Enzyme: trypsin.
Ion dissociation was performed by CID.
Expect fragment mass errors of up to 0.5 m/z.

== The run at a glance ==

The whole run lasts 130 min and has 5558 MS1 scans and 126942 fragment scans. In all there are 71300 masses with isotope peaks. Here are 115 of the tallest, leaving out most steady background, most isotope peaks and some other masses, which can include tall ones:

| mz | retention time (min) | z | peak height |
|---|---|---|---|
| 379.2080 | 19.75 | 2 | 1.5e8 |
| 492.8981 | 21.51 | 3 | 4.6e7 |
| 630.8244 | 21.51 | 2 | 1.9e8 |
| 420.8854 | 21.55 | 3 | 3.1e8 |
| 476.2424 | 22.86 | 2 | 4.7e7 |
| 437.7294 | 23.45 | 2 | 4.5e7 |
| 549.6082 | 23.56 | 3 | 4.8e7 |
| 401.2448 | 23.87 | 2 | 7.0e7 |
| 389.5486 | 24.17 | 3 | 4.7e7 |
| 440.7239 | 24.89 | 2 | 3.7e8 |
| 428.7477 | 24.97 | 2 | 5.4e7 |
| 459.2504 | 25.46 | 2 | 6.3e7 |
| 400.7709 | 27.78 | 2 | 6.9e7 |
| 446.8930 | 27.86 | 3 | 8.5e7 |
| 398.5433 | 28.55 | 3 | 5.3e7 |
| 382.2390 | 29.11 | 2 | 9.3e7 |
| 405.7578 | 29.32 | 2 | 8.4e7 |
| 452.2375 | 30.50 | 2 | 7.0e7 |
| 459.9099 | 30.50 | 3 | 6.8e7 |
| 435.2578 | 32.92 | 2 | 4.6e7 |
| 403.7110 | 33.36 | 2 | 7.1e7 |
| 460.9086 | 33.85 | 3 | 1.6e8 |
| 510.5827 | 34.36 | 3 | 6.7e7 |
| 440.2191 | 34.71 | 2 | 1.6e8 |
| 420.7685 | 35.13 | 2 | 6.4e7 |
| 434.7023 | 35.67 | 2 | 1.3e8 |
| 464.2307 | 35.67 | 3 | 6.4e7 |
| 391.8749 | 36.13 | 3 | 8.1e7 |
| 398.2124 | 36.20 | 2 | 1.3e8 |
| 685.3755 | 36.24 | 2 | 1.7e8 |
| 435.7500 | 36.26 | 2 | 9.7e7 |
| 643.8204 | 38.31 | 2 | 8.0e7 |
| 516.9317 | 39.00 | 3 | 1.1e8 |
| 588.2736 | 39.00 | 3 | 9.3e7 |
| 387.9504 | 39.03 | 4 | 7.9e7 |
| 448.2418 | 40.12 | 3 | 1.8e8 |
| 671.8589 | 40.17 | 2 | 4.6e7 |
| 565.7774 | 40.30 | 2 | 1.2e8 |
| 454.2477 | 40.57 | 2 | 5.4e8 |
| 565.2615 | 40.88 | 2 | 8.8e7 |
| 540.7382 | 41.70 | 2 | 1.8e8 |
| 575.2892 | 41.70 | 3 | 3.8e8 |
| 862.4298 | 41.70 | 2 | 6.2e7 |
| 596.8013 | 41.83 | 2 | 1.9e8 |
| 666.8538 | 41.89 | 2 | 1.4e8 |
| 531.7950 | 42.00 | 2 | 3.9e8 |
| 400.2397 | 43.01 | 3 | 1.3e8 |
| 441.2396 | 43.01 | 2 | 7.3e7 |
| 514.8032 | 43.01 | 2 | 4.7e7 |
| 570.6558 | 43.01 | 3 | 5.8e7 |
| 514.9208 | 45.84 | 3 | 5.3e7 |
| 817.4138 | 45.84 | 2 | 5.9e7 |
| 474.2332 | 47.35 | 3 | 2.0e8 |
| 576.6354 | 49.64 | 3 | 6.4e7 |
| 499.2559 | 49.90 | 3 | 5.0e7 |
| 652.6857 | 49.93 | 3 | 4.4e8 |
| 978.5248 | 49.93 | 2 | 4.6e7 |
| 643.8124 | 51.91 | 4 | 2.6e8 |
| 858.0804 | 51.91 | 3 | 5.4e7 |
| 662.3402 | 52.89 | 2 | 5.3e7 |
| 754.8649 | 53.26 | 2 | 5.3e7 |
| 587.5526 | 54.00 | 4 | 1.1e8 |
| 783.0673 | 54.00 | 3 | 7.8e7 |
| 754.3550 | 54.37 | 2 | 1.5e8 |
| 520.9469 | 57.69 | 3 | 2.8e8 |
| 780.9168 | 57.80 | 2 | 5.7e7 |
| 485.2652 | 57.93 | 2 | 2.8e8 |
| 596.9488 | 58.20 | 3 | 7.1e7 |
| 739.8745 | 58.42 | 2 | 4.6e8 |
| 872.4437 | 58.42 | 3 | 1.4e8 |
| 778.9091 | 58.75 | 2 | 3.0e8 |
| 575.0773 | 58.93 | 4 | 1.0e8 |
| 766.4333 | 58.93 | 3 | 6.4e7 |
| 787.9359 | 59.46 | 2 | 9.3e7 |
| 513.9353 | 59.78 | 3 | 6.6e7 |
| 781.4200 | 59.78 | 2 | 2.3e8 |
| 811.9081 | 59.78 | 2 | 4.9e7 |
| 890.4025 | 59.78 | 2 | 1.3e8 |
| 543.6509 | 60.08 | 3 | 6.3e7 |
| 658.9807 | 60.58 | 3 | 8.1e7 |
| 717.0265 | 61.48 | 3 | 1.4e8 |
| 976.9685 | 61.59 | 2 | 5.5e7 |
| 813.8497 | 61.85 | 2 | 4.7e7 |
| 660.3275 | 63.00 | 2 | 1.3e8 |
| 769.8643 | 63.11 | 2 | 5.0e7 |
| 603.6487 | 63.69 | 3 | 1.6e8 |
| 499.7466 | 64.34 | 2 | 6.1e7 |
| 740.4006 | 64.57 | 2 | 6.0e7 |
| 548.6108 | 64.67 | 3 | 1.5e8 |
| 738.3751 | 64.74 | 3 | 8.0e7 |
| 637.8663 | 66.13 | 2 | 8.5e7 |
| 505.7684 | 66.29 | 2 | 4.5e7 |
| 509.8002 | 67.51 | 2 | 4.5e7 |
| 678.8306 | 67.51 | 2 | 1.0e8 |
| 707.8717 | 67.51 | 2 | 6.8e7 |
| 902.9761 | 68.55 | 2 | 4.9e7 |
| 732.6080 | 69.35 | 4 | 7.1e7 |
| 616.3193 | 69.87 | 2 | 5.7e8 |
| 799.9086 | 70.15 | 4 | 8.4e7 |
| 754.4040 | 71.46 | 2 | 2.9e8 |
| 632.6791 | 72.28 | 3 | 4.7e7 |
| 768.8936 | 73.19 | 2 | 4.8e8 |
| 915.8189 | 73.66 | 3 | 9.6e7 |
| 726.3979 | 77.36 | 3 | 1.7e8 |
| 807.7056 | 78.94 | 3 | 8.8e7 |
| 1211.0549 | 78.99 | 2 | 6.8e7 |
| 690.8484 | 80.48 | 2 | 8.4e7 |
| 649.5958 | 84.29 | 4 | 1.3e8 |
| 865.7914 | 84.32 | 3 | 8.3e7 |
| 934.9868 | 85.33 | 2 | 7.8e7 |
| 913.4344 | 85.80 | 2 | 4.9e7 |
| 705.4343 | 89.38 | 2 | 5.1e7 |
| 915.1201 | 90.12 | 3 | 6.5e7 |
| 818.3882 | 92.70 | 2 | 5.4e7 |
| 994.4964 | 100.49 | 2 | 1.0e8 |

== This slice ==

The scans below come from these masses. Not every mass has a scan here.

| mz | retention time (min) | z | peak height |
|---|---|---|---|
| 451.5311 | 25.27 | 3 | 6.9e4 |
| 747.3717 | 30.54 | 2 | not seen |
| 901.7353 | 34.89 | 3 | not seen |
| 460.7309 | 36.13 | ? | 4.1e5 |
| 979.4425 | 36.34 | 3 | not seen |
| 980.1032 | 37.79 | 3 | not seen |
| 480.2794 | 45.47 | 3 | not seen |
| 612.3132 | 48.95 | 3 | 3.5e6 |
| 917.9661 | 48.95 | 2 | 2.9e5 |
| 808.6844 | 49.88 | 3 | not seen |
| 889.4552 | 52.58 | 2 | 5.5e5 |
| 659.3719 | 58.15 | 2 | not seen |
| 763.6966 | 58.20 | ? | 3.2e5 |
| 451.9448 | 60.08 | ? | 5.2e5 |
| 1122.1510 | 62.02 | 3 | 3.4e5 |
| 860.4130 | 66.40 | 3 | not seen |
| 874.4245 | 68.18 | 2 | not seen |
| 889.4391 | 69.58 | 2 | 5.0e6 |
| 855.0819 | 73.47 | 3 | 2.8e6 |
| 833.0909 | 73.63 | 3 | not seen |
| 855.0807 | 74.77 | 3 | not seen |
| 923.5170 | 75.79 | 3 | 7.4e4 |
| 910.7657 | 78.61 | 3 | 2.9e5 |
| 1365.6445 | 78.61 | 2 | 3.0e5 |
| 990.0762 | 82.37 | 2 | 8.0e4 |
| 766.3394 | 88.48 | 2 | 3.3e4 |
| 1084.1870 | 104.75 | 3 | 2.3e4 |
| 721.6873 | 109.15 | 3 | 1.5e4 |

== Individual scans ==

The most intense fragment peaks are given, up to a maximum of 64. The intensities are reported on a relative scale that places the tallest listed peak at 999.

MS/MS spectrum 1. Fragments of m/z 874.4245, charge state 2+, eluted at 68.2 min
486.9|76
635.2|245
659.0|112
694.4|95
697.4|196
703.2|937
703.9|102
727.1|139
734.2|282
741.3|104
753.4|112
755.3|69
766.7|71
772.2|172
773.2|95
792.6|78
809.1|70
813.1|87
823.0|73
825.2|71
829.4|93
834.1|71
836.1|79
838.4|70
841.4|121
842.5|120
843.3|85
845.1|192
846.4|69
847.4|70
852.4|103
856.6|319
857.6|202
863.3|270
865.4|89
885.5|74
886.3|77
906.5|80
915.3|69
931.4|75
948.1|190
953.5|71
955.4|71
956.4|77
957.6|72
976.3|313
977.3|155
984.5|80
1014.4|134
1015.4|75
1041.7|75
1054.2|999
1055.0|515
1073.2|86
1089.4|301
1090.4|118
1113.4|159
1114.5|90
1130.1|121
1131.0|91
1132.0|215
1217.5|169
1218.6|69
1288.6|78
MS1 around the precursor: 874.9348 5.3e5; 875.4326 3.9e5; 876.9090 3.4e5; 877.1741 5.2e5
ID: LADC[Carbamidomethyl]AQLLEVDDMVR (prob. 99%)
Fragment annotation: y5 635.2; b6 659.0; y6 734.2; b7-17 755.3; b7 772.2; b7 isotope 773.2; y7 863.3; p-18^2+ 865.4; y8 976.3; y8 isotope 977.3; b9 1014.4; b9 isotope 1015.4; y9 1089.4; y9 isotope 1090.4; b10 1113.4; b10 isotope 1114.5; y10 1217.5; y10 isotope 1218.6; y11 1288.6

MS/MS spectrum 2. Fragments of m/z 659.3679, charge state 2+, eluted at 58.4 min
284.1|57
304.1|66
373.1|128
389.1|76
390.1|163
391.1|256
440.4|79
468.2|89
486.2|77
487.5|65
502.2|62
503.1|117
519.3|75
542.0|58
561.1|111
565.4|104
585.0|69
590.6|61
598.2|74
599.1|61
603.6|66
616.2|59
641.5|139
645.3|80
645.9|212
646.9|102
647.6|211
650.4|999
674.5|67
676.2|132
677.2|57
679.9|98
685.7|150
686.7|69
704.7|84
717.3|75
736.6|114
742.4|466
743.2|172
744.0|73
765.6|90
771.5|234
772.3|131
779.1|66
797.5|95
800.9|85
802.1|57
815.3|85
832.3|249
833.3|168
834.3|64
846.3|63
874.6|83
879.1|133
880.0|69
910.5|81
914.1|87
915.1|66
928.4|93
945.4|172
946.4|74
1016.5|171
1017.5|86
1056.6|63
ID: EKDIVSKEIEK (prob. 65%)
Fragment annotation: b3 373.1; y3 389.1; b4-18 468.2; b4 486.2; b5 585.0; p-18^2+ 650.4; y7-17 815.3; y7 832.3; y7 isotope 833.3; y8-17 928.4; y8 945.4; y8 isotope 946.4

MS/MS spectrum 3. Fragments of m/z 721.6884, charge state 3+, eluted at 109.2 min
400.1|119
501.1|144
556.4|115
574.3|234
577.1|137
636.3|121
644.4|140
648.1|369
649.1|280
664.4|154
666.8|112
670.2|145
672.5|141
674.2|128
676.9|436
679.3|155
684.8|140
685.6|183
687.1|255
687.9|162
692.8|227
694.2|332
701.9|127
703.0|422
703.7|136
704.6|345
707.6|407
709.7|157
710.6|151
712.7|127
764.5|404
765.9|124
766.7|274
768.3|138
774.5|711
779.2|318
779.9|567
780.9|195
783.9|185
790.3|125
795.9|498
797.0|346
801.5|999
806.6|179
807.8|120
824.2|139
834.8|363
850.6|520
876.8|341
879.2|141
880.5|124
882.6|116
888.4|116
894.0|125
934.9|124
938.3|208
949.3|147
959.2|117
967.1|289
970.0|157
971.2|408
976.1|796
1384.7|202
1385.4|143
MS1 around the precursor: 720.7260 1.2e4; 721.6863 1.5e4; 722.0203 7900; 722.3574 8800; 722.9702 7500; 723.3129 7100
ID: LVYMGLLGYCTGLMDNMLR (prob. 85%)
Fragment annotation: y10^2+ 577.1; b12^2+ 636.3; y5 648.1; y12^2+ 687.1; b13^2+ 692.8; y6 779.2; b7 790.3; b17^2+ 938.3; y8 949.3; y17^2+ 976.1; b13 1384.7

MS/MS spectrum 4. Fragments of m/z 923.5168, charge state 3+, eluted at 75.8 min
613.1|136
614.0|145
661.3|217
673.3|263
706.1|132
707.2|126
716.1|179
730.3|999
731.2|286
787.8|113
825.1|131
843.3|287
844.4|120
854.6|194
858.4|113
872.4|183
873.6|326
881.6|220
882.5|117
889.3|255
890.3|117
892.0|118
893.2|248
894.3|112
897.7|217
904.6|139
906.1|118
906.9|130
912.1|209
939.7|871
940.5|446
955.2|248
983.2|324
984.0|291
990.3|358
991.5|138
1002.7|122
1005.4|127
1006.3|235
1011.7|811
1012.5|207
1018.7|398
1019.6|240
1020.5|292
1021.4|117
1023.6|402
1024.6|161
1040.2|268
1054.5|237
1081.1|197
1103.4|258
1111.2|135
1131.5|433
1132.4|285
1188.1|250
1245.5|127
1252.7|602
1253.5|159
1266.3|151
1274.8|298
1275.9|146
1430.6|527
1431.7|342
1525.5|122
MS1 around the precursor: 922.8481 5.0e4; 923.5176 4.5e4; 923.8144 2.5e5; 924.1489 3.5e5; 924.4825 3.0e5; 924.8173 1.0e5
ID: unknown

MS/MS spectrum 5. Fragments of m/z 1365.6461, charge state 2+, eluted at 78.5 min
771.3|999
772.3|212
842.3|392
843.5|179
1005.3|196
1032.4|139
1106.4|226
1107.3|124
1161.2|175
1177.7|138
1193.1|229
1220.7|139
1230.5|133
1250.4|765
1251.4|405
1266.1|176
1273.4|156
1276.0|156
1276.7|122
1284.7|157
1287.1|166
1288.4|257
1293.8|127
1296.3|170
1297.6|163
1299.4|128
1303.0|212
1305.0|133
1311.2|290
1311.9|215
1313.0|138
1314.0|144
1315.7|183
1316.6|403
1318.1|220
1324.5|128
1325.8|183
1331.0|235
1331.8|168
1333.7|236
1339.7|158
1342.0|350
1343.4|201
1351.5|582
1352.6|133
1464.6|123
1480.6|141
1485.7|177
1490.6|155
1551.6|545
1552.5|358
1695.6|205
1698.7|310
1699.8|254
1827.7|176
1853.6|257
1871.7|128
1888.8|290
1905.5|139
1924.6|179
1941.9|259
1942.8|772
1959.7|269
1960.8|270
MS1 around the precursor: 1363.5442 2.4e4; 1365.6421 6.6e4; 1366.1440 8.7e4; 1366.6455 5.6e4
ID: VDGDVCSLNEFSITGSTYAPEGEVLK (prob. 99%)
Fragment annotation: y7 771.3; y7 isotope 772.3; y8 842.3; y9 1005.3; b10 1032.4; y10 1106.4; y10 isotope 1107.3; y12 1250.4; y12 isotope 1251.4; y25^2+ 1316.6; y13 1351.5; y13 isotope 1352.6; y14 1464.6; b14 1480.6; y15 1551.6; y15 isotope 1552.5; y16 1698.7; y16 isotope 1699.8; y17 1827.7; b18-17 1871.7; b18 1888.8; y18 1941.9; b19 1959.7; b19 isotope 1960.8

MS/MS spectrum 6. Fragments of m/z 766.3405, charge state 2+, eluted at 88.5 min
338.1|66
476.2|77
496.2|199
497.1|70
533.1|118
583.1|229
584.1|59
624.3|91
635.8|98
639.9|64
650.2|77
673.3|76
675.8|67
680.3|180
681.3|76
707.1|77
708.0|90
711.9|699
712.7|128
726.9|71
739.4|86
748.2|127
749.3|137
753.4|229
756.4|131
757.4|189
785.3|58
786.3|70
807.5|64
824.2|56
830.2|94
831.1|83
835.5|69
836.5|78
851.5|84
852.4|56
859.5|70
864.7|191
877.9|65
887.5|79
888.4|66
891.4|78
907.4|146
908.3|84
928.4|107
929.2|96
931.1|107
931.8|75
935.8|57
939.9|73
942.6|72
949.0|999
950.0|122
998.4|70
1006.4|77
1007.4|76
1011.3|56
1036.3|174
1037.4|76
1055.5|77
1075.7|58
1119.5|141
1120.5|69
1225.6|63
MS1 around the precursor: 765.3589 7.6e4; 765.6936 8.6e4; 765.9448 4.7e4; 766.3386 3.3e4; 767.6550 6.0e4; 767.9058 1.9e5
ID: [Acetyl]-SDFEEWISGTYR (prob. 95%)
Fragment annotation: y2 338.1; y4 496.2; y4 isotope 497.1; y5 583.1; y5 isotope 584.1; b5 650.2; p-18^2+ 757.4; b7 949.0; b7 isotope 950.0; y8 1011.3; b8 1036.3; b8 isotope 1037.4

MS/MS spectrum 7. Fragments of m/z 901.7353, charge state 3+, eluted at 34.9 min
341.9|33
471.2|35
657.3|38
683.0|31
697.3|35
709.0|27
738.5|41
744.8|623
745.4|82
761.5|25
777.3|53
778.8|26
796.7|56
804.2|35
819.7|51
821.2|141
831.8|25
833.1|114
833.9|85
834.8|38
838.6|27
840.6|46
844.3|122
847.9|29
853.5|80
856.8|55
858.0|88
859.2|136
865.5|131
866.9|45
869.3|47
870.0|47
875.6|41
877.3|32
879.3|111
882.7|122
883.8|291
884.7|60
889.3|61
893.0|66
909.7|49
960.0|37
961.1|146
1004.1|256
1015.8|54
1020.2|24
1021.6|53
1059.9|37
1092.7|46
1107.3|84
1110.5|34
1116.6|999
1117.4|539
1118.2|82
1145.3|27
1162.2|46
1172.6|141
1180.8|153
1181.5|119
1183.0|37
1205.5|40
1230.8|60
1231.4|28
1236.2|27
ID: ELVEPESPTEEQEQGKENESEER at M+1 (prob. 70%) / ELVEPESPTEEQEQGKEN[Deamidated]ESEER (prob. 5%)
Fragment annotation for the first candidate: b4 471.2; b6 697.3; y19^3+ 744.8; b15-18^2+ 833.1; y16^2+ 960.0; y19^2+ 1116.6; y20^2+ 1180.8; y10 1205.5; y21^2+ 1230.8

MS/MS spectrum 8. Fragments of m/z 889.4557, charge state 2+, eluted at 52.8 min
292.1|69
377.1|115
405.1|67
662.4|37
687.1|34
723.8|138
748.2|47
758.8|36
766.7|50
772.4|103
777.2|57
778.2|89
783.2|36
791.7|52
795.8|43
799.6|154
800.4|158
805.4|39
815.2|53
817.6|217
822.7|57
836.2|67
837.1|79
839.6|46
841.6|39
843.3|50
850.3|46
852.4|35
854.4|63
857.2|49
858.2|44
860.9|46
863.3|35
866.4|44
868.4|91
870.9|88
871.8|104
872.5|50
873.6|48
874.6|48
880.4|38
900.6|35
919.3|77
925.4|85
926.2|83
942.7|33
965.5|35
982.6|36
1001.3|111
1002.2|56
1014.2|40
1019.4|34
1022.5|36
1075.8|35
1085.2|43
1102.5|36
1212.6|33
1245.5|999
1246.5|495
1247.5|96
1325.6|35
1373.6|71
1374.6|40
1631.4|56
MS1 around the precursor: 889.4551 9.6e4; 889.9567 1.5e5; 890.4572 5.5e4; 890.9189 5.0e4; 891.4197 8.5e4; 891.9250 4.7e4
ID: YAGLKPEELPTCESLK (prob. 65%)
Fragment annotation: b3 292.1; a4 377.1; b4 405.1; y14^2+ 772.4; y7 777.2; p-18^2+ 880.4; b9 or y9-18 1001.3; y9 1019.4; y11 1245.5; y11 isotope 1246.5; y12 1373.6; y12 isotope 1374.6

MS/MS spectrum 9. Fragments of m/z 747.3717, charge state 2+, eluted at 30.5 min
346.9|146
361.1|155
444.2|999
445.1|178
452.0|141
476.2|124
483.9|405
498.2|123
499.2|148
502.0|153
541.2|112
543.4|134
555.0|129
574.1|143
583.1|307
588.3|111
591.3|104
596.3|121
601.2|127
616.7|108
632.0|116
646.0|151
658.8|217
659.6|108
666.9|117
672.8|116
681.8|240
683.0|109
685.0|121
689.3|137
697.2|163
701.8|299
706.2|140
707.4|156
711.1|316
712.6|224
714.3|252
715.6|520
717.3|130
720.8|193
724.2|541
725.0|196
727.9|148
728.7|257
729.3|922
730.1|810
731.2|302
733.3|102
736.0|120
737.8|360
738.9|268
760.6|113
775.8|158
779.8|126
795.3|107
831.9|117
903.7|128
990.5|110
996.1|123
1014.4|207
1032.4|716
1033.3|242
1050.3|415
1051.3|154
ID: DTEASSSATTVPVTK (prob. 90%)
Fragment annotation: y4 444.2; y4 isotope 445.1; a5 476.2; y5 543.4; b6 591.3; y9 903.7; y10 990.5; b11-18 1032.4; b11-18 isotope 1033.3; b11 1050.3; b11 isotope 1051.3

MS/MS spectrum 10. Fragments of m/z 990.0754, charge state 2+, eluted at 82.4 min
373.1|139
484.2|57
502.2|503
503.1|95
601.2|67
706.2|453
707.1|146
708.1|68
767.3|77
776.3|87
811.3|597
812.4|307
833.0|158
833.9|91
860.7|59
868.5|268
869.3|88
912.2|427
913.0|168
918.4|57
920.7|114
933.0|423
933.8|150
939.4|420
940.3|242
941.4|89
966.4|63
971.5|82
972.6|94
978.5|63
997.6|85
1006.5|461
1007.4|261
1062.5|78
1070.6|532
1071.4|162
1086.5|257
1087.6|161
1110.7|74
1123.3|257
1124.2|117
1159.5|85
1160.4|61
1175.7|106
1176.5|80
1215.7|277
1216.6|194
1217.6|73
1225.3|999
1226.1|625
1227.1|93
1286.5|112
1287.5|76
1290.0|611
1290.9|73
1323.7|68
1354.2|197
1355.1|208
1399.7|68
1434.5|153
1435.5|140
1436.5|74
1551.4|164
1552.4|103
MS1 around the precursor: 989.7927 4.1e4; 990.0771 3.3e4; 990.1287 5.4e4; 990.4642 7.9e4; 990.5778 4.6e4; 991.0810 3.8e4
ID: KEVALDNVDPAILDLIIK (prob. 90%)
Fragment annotation: y3 373.1; y5 601.2; y14^2+ 776.3; b16^2+ 860.7; b9-18 966.4; y9-17 978.5; y10 1110.7; y12 1323.7

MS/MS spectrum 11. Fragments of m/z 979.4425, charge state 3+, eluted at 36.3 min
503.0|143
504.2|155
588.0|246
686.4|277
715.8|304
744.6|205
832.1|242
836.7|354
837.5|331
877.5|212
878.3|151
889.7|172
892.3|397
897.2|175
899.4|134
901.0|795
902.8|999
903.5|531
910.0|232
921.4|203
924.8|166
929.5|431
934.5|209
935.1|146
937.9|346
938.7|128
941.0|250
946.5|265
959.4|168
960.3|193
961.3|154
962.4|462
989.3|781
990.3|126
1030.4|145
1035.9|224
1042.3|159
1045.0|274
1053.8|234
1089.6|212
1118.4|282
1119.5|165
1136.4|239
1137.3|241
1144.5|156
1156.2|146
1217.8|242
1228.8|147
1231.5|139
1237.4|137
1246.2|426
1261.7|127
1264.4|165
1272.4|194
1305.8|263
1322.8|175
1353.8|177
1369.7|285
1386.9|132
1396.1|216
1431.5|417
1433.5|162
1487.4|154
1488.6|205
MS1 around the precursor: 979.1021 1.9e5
ID: ETPWHGQGQDQGQGPSQESAAEQGAVEK (prob. 90%)
Fragment annotation: y5 503.0; y14^2+ 715.8; y15^2+ or b14-18^2+ 744.6; y17^2+ 836.7; y18^2+ 901.0; y26^3+ 902.8; b17^2+ 910.0; y10 989.3; y10 isotope 990.3; b20^2+ 1053.8; y11 1118.4; y11 isotope 1119.5; b10 1136.4; b22-18^2+ 1144.5; b23^2+ 1217.8; b24^2+ 1246.2; b11 1264.4; y26^2+ 1353.8; b13-18 1431.5; y15 1487.4

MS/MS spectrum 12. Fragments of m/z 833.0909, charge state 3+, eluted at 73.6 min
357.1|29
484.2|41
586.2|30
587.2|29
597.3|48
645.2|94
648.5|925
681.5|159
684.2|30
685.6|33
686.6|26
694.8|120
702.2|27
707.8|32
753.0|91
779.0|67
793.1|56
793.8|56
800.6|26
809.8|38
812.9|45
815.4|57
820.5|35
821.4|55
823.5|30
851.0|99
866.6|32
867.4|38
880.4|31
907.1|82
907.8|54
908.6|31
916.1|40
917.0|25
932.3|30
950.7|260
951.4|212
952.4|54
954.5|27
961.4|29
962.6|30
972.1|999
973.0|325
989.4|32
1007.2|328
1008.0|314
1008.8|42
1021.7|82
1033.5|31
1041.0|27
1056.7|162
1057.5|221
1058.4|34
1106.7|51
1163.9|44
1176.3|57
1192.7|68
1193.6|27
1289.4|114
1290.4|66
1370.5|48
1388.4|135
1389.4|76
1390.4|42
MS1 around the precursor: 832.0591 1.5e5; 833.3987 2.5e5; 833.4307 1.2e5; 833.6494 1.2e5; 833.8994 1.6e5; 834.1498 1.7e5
ID: IGDVVLSIDGISAQGMTHLEAQN[Deamidated]K (prob. 40%) / IGDVVLSIDGISAQGMTHLEAQ[Deamidated]NK (prob. 25%) / IGDVVLSIDGISAQ[Deamidated]GMTHLEAQNK (prob. 20%)
Fragment annotation for the first candidate: b5 484.2; b6 597.3; b16^2+ 779.0; y16^2+ 851.0; y18^2+ 950.7; b19^2+ 954.5; y19^2+ 1007.2; y20^2+ 1057.5; y21^2+ 1106.7; b23^2+ 1176.3; y23^2+ 1192.7

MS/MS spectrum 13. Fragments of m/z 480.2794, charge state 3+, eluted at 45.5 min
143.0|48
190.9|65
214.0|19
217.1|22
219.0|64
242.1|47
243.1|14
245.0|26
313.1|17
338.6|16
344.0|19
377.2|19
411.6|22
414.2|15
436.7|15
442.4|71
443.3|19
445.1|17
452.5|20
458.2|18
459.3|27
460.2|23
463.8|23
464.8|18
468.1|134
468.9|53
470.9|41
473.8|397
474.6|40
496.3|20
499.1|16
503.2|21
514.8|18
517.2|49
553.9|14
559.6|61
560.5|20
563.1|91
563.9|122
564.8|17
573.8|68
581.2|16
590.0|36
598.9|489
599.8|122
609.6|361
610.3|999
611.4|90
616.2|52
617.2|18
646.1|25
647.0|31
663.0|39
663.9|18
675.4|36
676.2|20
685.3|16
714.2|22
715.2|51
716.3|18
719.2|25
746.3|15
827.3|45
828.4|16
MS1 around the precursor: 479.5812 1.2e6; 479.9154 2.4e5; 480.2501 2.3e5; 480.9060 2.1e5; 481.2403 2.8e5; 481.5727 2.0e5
ID: IKAPGFAHLAGLDK at M+1 (prob. 90%) / IQVIKGNPEAEIK (prob. 5%)
Fragment annotation for the first candidate: b2 242.1; b9^2+ 468.1; p-18^3+ 473.8; y5 503.2; y11^2+ 563.1; y12^2+ 598.9; y13^2+ 663.0

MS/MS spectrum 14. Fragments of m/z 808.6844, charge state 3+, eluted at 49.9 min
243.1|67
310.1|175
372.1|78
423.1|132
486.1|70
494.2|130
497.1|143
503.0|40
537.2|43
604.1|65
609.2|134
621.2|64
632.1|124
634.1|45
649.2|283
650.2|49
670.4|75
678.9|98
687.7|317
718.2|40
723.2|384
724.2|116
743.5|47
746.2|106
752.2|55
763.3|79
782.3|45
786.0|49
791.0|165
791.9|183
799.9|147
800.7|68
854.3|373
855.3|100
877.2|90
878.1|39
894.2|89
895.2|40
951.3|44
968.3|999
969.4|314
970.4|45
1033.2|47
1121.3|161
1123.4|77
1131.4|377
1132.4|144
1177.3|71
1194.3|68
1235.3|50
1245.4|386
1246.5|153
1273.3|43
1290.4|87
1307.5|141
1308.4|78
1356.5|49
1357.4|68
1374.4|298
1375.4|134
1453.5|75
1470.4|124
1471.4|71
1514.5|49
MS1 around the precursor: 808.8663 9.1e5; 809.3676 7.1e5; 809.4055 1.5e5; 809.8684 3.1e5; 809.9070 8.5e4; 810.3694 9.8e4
ID: NMLGHYVGSFEDPYHTHC[Carbamidomethyl]MK at M+1 (prob. 40%)
Fragment annotation: b11-18^2+ 609.2; y14^2+ 854.3; y17^2+ 1033.2

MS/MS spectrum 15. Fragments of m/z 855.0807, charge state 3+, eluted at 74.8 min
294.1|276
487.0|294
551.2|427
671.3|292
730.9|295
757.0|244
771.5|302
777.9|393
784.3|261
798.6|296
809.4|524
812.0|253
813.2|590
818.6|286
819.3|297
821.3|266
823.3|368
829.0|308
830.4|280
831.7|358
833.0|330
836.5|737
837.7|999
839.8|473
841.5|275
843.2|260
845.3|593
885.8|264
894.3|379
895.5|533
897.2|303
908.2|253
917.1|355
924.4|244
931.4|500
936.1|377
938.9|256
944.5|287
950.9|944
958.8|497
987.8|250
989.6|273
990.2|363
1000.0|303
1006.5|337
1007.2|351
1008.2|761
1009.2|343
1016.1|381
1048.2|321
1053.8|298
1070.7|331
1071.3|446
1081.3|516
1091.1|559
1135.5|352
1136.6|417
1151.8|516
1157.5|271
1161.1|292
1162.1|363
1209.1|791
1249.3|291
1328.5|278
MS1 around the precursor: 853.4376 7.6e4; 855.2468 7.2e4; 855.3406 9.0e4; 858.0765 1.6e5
ID: RIEGGSSNVFSMFEQTQ[Deamidated]IQEFK (prob. 60%) / RIEGGSSNVFSMFEQTQIQ[Deamidated]EFK (prob. 5%)
Fragment annotation for the first candidate: y2 294.1; y4 551.2; b14^2+ 771.5; b8-17 784.3; b16^2+ 885.8; y7 894.3; y15^2+ 938.9; b17^2+ 950.9; b18^2+ 1007.2; b19^2+ 1071.3; b20^2+ 1135.5; b21^2+ 1209.1

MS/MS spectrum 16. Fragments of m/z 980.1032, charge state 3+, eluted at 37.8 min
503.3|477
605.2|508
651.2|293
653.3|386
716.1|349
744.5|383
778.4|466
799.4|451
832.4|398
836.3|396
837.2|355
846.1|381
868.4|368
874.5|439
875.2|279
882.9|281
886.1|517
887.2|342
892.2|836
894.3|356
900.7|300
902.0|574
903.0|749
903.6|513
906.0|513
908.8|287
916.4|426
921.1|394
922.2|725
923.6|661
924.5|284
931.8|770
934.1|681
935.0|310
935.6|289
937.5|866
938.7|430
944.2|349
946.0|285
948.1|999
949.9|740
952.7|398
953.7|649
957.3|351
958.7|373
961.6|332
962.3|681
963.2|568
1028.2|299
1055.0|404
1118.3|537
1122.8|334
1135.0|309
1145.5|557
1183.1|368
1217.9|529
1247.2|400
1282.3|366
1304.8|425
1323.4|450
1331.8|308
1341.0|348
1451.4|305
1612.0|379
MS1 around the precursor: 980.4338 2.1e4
ID: ETPWHGQGQDQGQGPSQESAAEQ[Deamidated]GAVEK at M+1 (prob. 35%)
Fragment annotation: y5 503.3; b5 651.2; y8 832.4; b7 836.3; b16^2+ 846.1; b8-18 875.2; y9 903.6; b23^2+ 1217.9; b25^2+ 1282.3; b26^2+ 1331.8

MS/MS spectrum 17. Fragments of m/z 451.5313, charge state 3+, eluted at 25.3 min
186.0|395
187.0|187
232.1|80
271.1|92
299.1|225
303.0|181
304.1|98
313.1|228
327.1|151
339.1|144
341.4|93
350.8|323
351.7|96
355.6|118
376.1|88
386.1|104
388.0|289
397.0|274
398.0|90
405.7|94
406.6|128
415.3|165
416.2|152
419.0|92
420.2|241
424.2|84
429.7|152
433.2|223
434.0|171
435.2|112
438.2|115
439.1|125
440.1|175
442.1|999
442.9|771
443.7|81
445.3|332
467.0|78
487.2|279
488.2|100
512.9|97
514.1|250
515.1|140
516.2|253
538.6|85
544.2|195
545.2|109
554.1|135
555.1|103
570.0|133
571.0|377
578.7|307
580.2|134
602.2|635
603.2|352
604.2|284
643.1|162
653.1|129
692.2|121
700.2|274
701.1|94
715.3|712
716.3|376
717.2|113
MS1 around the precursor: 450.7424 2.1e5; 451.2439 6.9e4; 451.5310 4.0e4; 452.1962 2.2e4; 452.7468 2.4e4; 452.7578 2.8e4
ID: VDHSDVGEYTCK (prob. 99%)
Fragment annotation: b6^2+ 327.1; y6^2+ 350.8; b7^2+ 355.6; b8^2+ 420.2; b4 439.1; p-18^3+ 445.3; y4 514.1; b5 554.1; y5 643.1; b6 653.1; y6 700.2; y6 isotope 701.1

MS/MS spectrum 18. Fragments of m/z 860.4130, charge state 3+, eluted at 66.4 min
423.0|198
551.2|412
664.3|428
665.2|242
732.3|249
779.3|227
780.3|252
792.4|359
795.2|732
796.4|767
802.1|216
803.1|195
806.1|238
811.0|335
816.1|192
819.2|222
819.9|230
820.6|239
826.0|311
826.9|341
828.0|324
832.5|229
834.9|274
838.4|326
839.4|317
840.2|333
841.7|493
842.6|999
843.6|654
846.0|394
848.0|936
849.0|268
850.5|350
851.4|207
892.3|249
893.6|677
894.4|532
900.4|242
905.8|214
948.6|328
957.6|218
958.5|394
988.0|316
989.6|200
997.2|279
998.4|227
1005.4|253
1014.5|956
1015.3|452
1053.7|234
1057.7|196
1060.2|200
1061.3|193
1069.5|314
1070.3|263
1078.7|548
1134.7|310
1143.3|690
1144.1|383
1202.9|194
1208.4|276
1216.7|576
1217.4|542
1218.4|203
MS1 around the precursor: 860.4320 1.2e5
ID: RIEGGSSNVFSM[Oxidation]FEQTQIQEFK at M+1 (prob. 85%)
Fragment annotation: y3 423.0; y4 551.2; y5 664.3; y5 isotope 665.2; b14^2+ 779.3; y6 792.4; y13^2+ 840.2; y7 893.6; b9 900.4; b18-18^2+ 1005.4; b18^2+ 1014.5; b19^2+ 1078.7; b20^2+ 1143.3; b21^2+ 1216.7

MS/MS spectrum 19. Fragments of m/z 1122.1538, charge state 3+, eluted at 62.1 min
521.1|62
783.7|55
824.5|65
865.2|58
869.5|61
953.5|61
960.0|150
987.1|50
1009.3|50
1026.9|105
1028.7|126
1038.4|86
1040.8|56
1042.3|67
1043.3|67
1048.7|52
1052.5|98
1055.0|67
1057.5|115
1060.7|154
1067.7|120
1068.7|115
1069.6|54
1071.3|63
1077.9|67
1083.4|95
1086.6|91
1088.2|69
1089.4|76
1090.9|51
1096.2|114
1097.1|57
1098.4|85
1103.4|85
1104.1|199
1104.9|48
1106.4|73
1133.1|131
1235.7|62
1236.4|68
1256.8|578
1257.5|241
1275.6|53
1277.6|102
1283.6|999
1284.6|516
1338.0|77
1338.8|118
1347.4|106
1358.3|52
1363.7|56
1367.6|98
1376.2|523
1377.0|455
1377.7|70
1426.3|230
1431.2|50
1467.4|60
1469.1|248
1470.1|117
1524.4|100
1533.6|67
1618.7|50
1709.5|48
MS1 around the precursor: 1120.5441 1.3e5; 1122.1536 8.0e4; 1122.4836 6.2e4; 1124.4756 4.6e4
ID: IALESVGQPEEQMESGNC[Carbamidomethyl]SGGDDDWTHLSSK at M+1 (prob. 70%)
Fragment annotation: b20^2+ 1052.5; y29^3+ 1060.7; y23^2+ 1283.6; y24^2+ 1347.4; y25^2+ 1376.2; y27^2+ 1469.1; y28^2+ 1533.6

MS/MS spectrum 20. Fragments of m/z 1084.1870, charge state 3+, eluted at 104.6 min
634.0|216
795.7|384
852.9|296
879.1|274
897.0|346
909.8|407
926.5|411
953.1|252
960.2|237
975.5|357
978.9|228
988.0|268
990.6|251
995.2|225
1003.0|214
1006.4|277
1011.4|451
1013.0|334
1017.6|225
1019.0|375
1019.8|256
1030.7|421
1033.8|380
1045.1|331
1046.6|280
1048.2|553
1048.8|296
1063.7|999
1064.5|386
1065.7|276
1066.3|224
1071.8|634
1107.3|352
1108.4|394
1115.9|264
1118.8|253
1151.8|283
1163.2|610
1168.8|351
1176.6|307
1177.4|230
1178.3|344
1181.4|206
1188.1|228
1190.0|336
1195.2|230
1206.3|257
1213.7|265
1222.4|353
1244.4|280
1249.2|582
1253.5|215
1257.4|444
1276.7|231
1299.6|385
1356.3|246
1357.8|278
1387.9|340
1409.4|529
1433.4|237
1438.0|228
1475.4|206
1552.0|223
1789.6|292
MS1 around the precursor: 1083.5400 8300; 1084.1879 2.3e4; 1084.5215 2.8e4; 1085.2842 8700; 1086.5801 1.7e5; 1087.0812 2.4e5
ID: M[Oxidation]YPTDDSAPLPAGTLDQPLFEVIQEAMQR at M+1 (prob. 55%) / M[Oxidation]YPTDDSAPLPAGTLDQPLFEVIQ[Deamidated]EAMQR (prob. 5%) / MYP[Oxidation]TDDSAPLPAGTLDQPLFEVIQ[Deamidated]EAMQR (prob. 5%)
Fragment annotation for the first candidate: y14^2+ 852.9; y17^2+ 988.0; y19^2+ 1071.8; b10 1107.3; b22^2+ 1188.1; y28^2+ 1552.0; b17 1789.6

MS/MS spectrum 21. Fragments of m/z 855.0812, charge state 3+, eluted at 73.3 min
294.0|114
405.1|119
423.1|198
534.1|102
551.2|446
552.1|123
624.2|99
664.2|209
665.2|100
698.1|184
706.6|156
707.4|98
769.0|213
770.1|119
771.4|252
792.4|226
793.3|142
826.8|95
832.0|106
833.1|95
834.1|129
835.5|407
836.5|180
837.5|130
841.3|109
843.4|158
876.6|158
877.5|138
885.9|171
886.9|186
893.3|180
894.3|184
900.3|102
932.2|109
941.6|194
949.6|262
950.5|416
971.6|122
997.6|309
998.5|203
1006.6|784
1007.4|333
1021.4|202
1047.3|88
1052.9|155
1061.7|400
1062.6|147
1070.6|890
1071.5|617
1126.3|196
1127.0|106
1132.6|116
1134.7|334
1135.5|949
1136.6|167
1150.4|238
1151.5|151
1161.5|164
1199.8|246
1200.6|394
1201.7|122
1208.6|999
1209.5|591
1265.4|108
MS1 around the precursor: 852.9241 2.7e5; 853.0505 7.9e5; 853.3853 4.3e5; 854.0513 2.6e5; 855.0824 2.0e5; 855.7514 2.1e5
ID: RIEGGSSNVFSMFEQTQIQEFK at M+1 (prob. 90%)
Fragment annotation: y2 294.0; y3-18 405.1; y3 423.1; y4-17 534.1; y4 551.2; y4 isotope 552.1; b12-18^2+ 624.2; y5 664.2; y5 isotope 665.2; b14^2+ 771.4; y6 792.4; y6 isotope 793.3; y13^2+ 832.0; b15^2+ 835.5; b16^2+ 885.9; y7 893.3; b9 900.3; b18-18^2+ 997.6; b18^2+ 1006.6; y8 1021.4; b10 1047.3; b19^2+ 1070.6; b20^2+ 1135.5; y9 1150.4; y9 isotope 1151.5; b21^2+ 1208.6; b12 1265.4

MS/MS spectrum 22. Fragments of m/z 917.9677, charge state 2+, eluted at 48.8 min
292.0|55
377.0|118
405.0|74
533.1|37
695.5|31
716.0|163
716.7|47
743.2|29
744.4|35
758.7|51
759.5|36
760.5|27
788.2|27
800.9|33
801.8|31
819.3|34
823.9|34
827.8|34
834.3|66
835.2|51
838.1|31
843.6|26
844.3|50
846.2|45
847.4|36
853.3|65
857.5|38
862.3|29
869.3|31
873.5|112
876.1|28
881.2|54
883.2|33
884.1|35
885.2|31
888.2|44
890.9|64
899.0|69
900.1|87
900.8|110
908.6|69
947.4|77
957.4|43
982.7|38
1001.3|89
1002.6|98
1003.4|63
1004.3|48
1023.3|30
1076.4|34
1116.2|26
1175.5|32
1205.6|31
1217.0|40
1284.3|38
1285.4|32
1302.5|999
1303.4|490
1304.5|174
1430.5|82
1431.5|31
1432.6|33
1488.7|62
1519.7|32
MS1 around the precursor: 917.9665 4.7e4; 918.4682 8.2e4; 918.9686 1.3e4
ID: YAGLKPEELPTC[Carbamidomethyl]ESLK (prob. 99%)
Fragment annotation: b3 292.0; a4 377.0; b4 405.0; b5 533.1; y12^2+ 716.0; y14^2+ 800.9; y7 834.3; b8 888.2; y8 947.4; b9 1001.3; y9 1076.4; y11 1302.5; y11 isotope 1303.4; y12 1430.5; y12 isotope 1431.5; b13 1488.7

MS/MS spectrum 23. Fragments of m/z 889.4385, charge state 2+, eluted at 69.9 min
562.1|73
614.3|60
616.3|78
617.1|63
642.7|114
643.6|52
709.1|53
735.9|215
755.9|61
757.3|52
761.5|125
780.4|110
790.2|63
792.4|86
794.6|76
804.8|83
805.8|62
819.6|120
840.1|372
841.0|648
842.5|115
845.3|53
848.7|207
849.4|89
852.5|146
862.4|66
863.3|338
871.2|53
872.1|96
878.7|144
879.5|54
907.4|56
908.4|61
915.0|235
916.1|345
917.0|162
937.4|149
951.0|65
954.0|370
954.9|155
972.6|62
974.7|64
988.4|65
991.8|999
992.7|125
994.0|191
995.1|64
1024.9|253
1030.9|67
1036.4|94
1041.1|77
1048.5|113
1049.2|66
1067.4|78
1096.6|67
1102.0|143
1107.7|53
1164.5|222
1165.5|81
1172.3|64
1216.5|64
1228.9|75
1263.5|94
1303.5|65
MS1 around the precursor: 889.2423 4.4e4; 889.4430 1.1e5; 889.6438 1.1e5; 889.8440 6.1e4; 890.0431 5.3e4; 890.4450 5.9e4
ID: GVDTAAVGAVFDISNADR (prob. 75%)
Fragment annotation: y5 562.1; b7 614.3; y7 790.2; y8 937.4; b11 988.4; y9 1036.4; y11 1164.5; y11 isotope 1165.5; b13 1216.5; y12 1263.5; b14 1303.5

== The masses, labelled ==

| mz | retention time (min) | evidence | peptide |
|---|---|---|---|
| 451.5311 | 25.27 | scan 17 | VDHSDVGEYTCK |
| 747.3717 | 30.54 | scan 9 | DTEASSSATTVPVTK |
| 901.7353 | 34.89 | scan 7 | ELVEPESPTEEQEQGKENESEER at M+1 (uncertain) |
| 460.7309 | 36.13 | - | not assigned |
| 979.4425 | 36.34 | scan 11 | ETPWHGQGQDQGQGPSQESAAEQGAVEK |
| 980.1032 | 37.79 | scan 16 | ETPWHGQGQDQGQGPSQESAAEQ[Deamidated]GAVEK at M+1 (only a guess) |
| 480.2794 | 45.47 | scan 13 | IKAPGFAHLAGLDK at M+1 |
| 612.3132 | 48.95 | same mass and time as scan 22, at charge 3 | YAGLKPEELPTC[Carbamidomethyl]ESLK |
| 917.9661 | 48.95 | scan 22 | YAGLKPEELPTC[Carbamidomethyl]ESLK |
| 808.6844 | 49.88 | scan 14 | NMLGHYVGSFEDPYHTHC[Carbamidomethyl]MK at M+1 (only a guess) |
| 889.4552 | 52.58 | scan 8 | YAGLKPEELPTCESLK (uncertain) |
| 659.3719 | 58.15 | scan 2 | EKDIVSKEIEK (uncertain) |
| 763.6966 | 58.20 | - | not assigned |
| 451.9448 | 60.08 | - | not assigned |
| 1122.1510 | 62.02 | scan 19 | IALESVGQPEEQMESGNC[Carbamidomethyl]SGGDDDWTHLSSK at M+1 (uncertain) |
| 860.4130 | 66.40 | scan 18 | RIEGGSSNVFSM[Oxidation]FEQTQIQEFK at M+1 |
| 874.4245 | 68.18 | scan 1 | LADC[Carbamidomethyl]AQLLEVDDMVR |
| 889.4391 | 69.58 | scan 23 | GVDTAAVGAVFDISNADR (uncertain) |
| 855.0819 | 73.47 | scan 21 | RIEGGSSNVFSMFEQTQIQEFK at M+1 |
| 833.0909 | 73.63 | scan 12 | IGDVVLSIDGISAQGMTHLEAQN[Deamidated]K (site uncertain) |
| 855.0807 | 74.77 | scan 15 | RIEGGSSNVFSMFEQTQ[Deamidated]IQEFK (uncertain) |
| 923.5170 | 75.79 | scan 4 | not assigned |
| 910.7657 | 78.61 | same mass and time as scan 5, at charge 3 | VDGDVCSLNEFSITGSTYAPEGEVLK |
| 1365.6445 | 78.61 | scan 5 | VDGDVCSLNEFSITGSTYAPEGEVLK |
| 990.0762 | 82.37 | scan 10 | KEVALDNVDPAILDLIIK |
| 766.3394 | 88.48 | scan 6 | [Acetyl]-SDFEEWISGTYR |
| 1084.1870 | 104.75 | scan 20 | M[Oxidation]YPTDDSAPLPAGTLDQPLFEVIQEAMQR at M+1 (uncertain) |
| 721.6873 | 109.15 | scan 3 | LVYMGLLGYCTGLMDNMLR |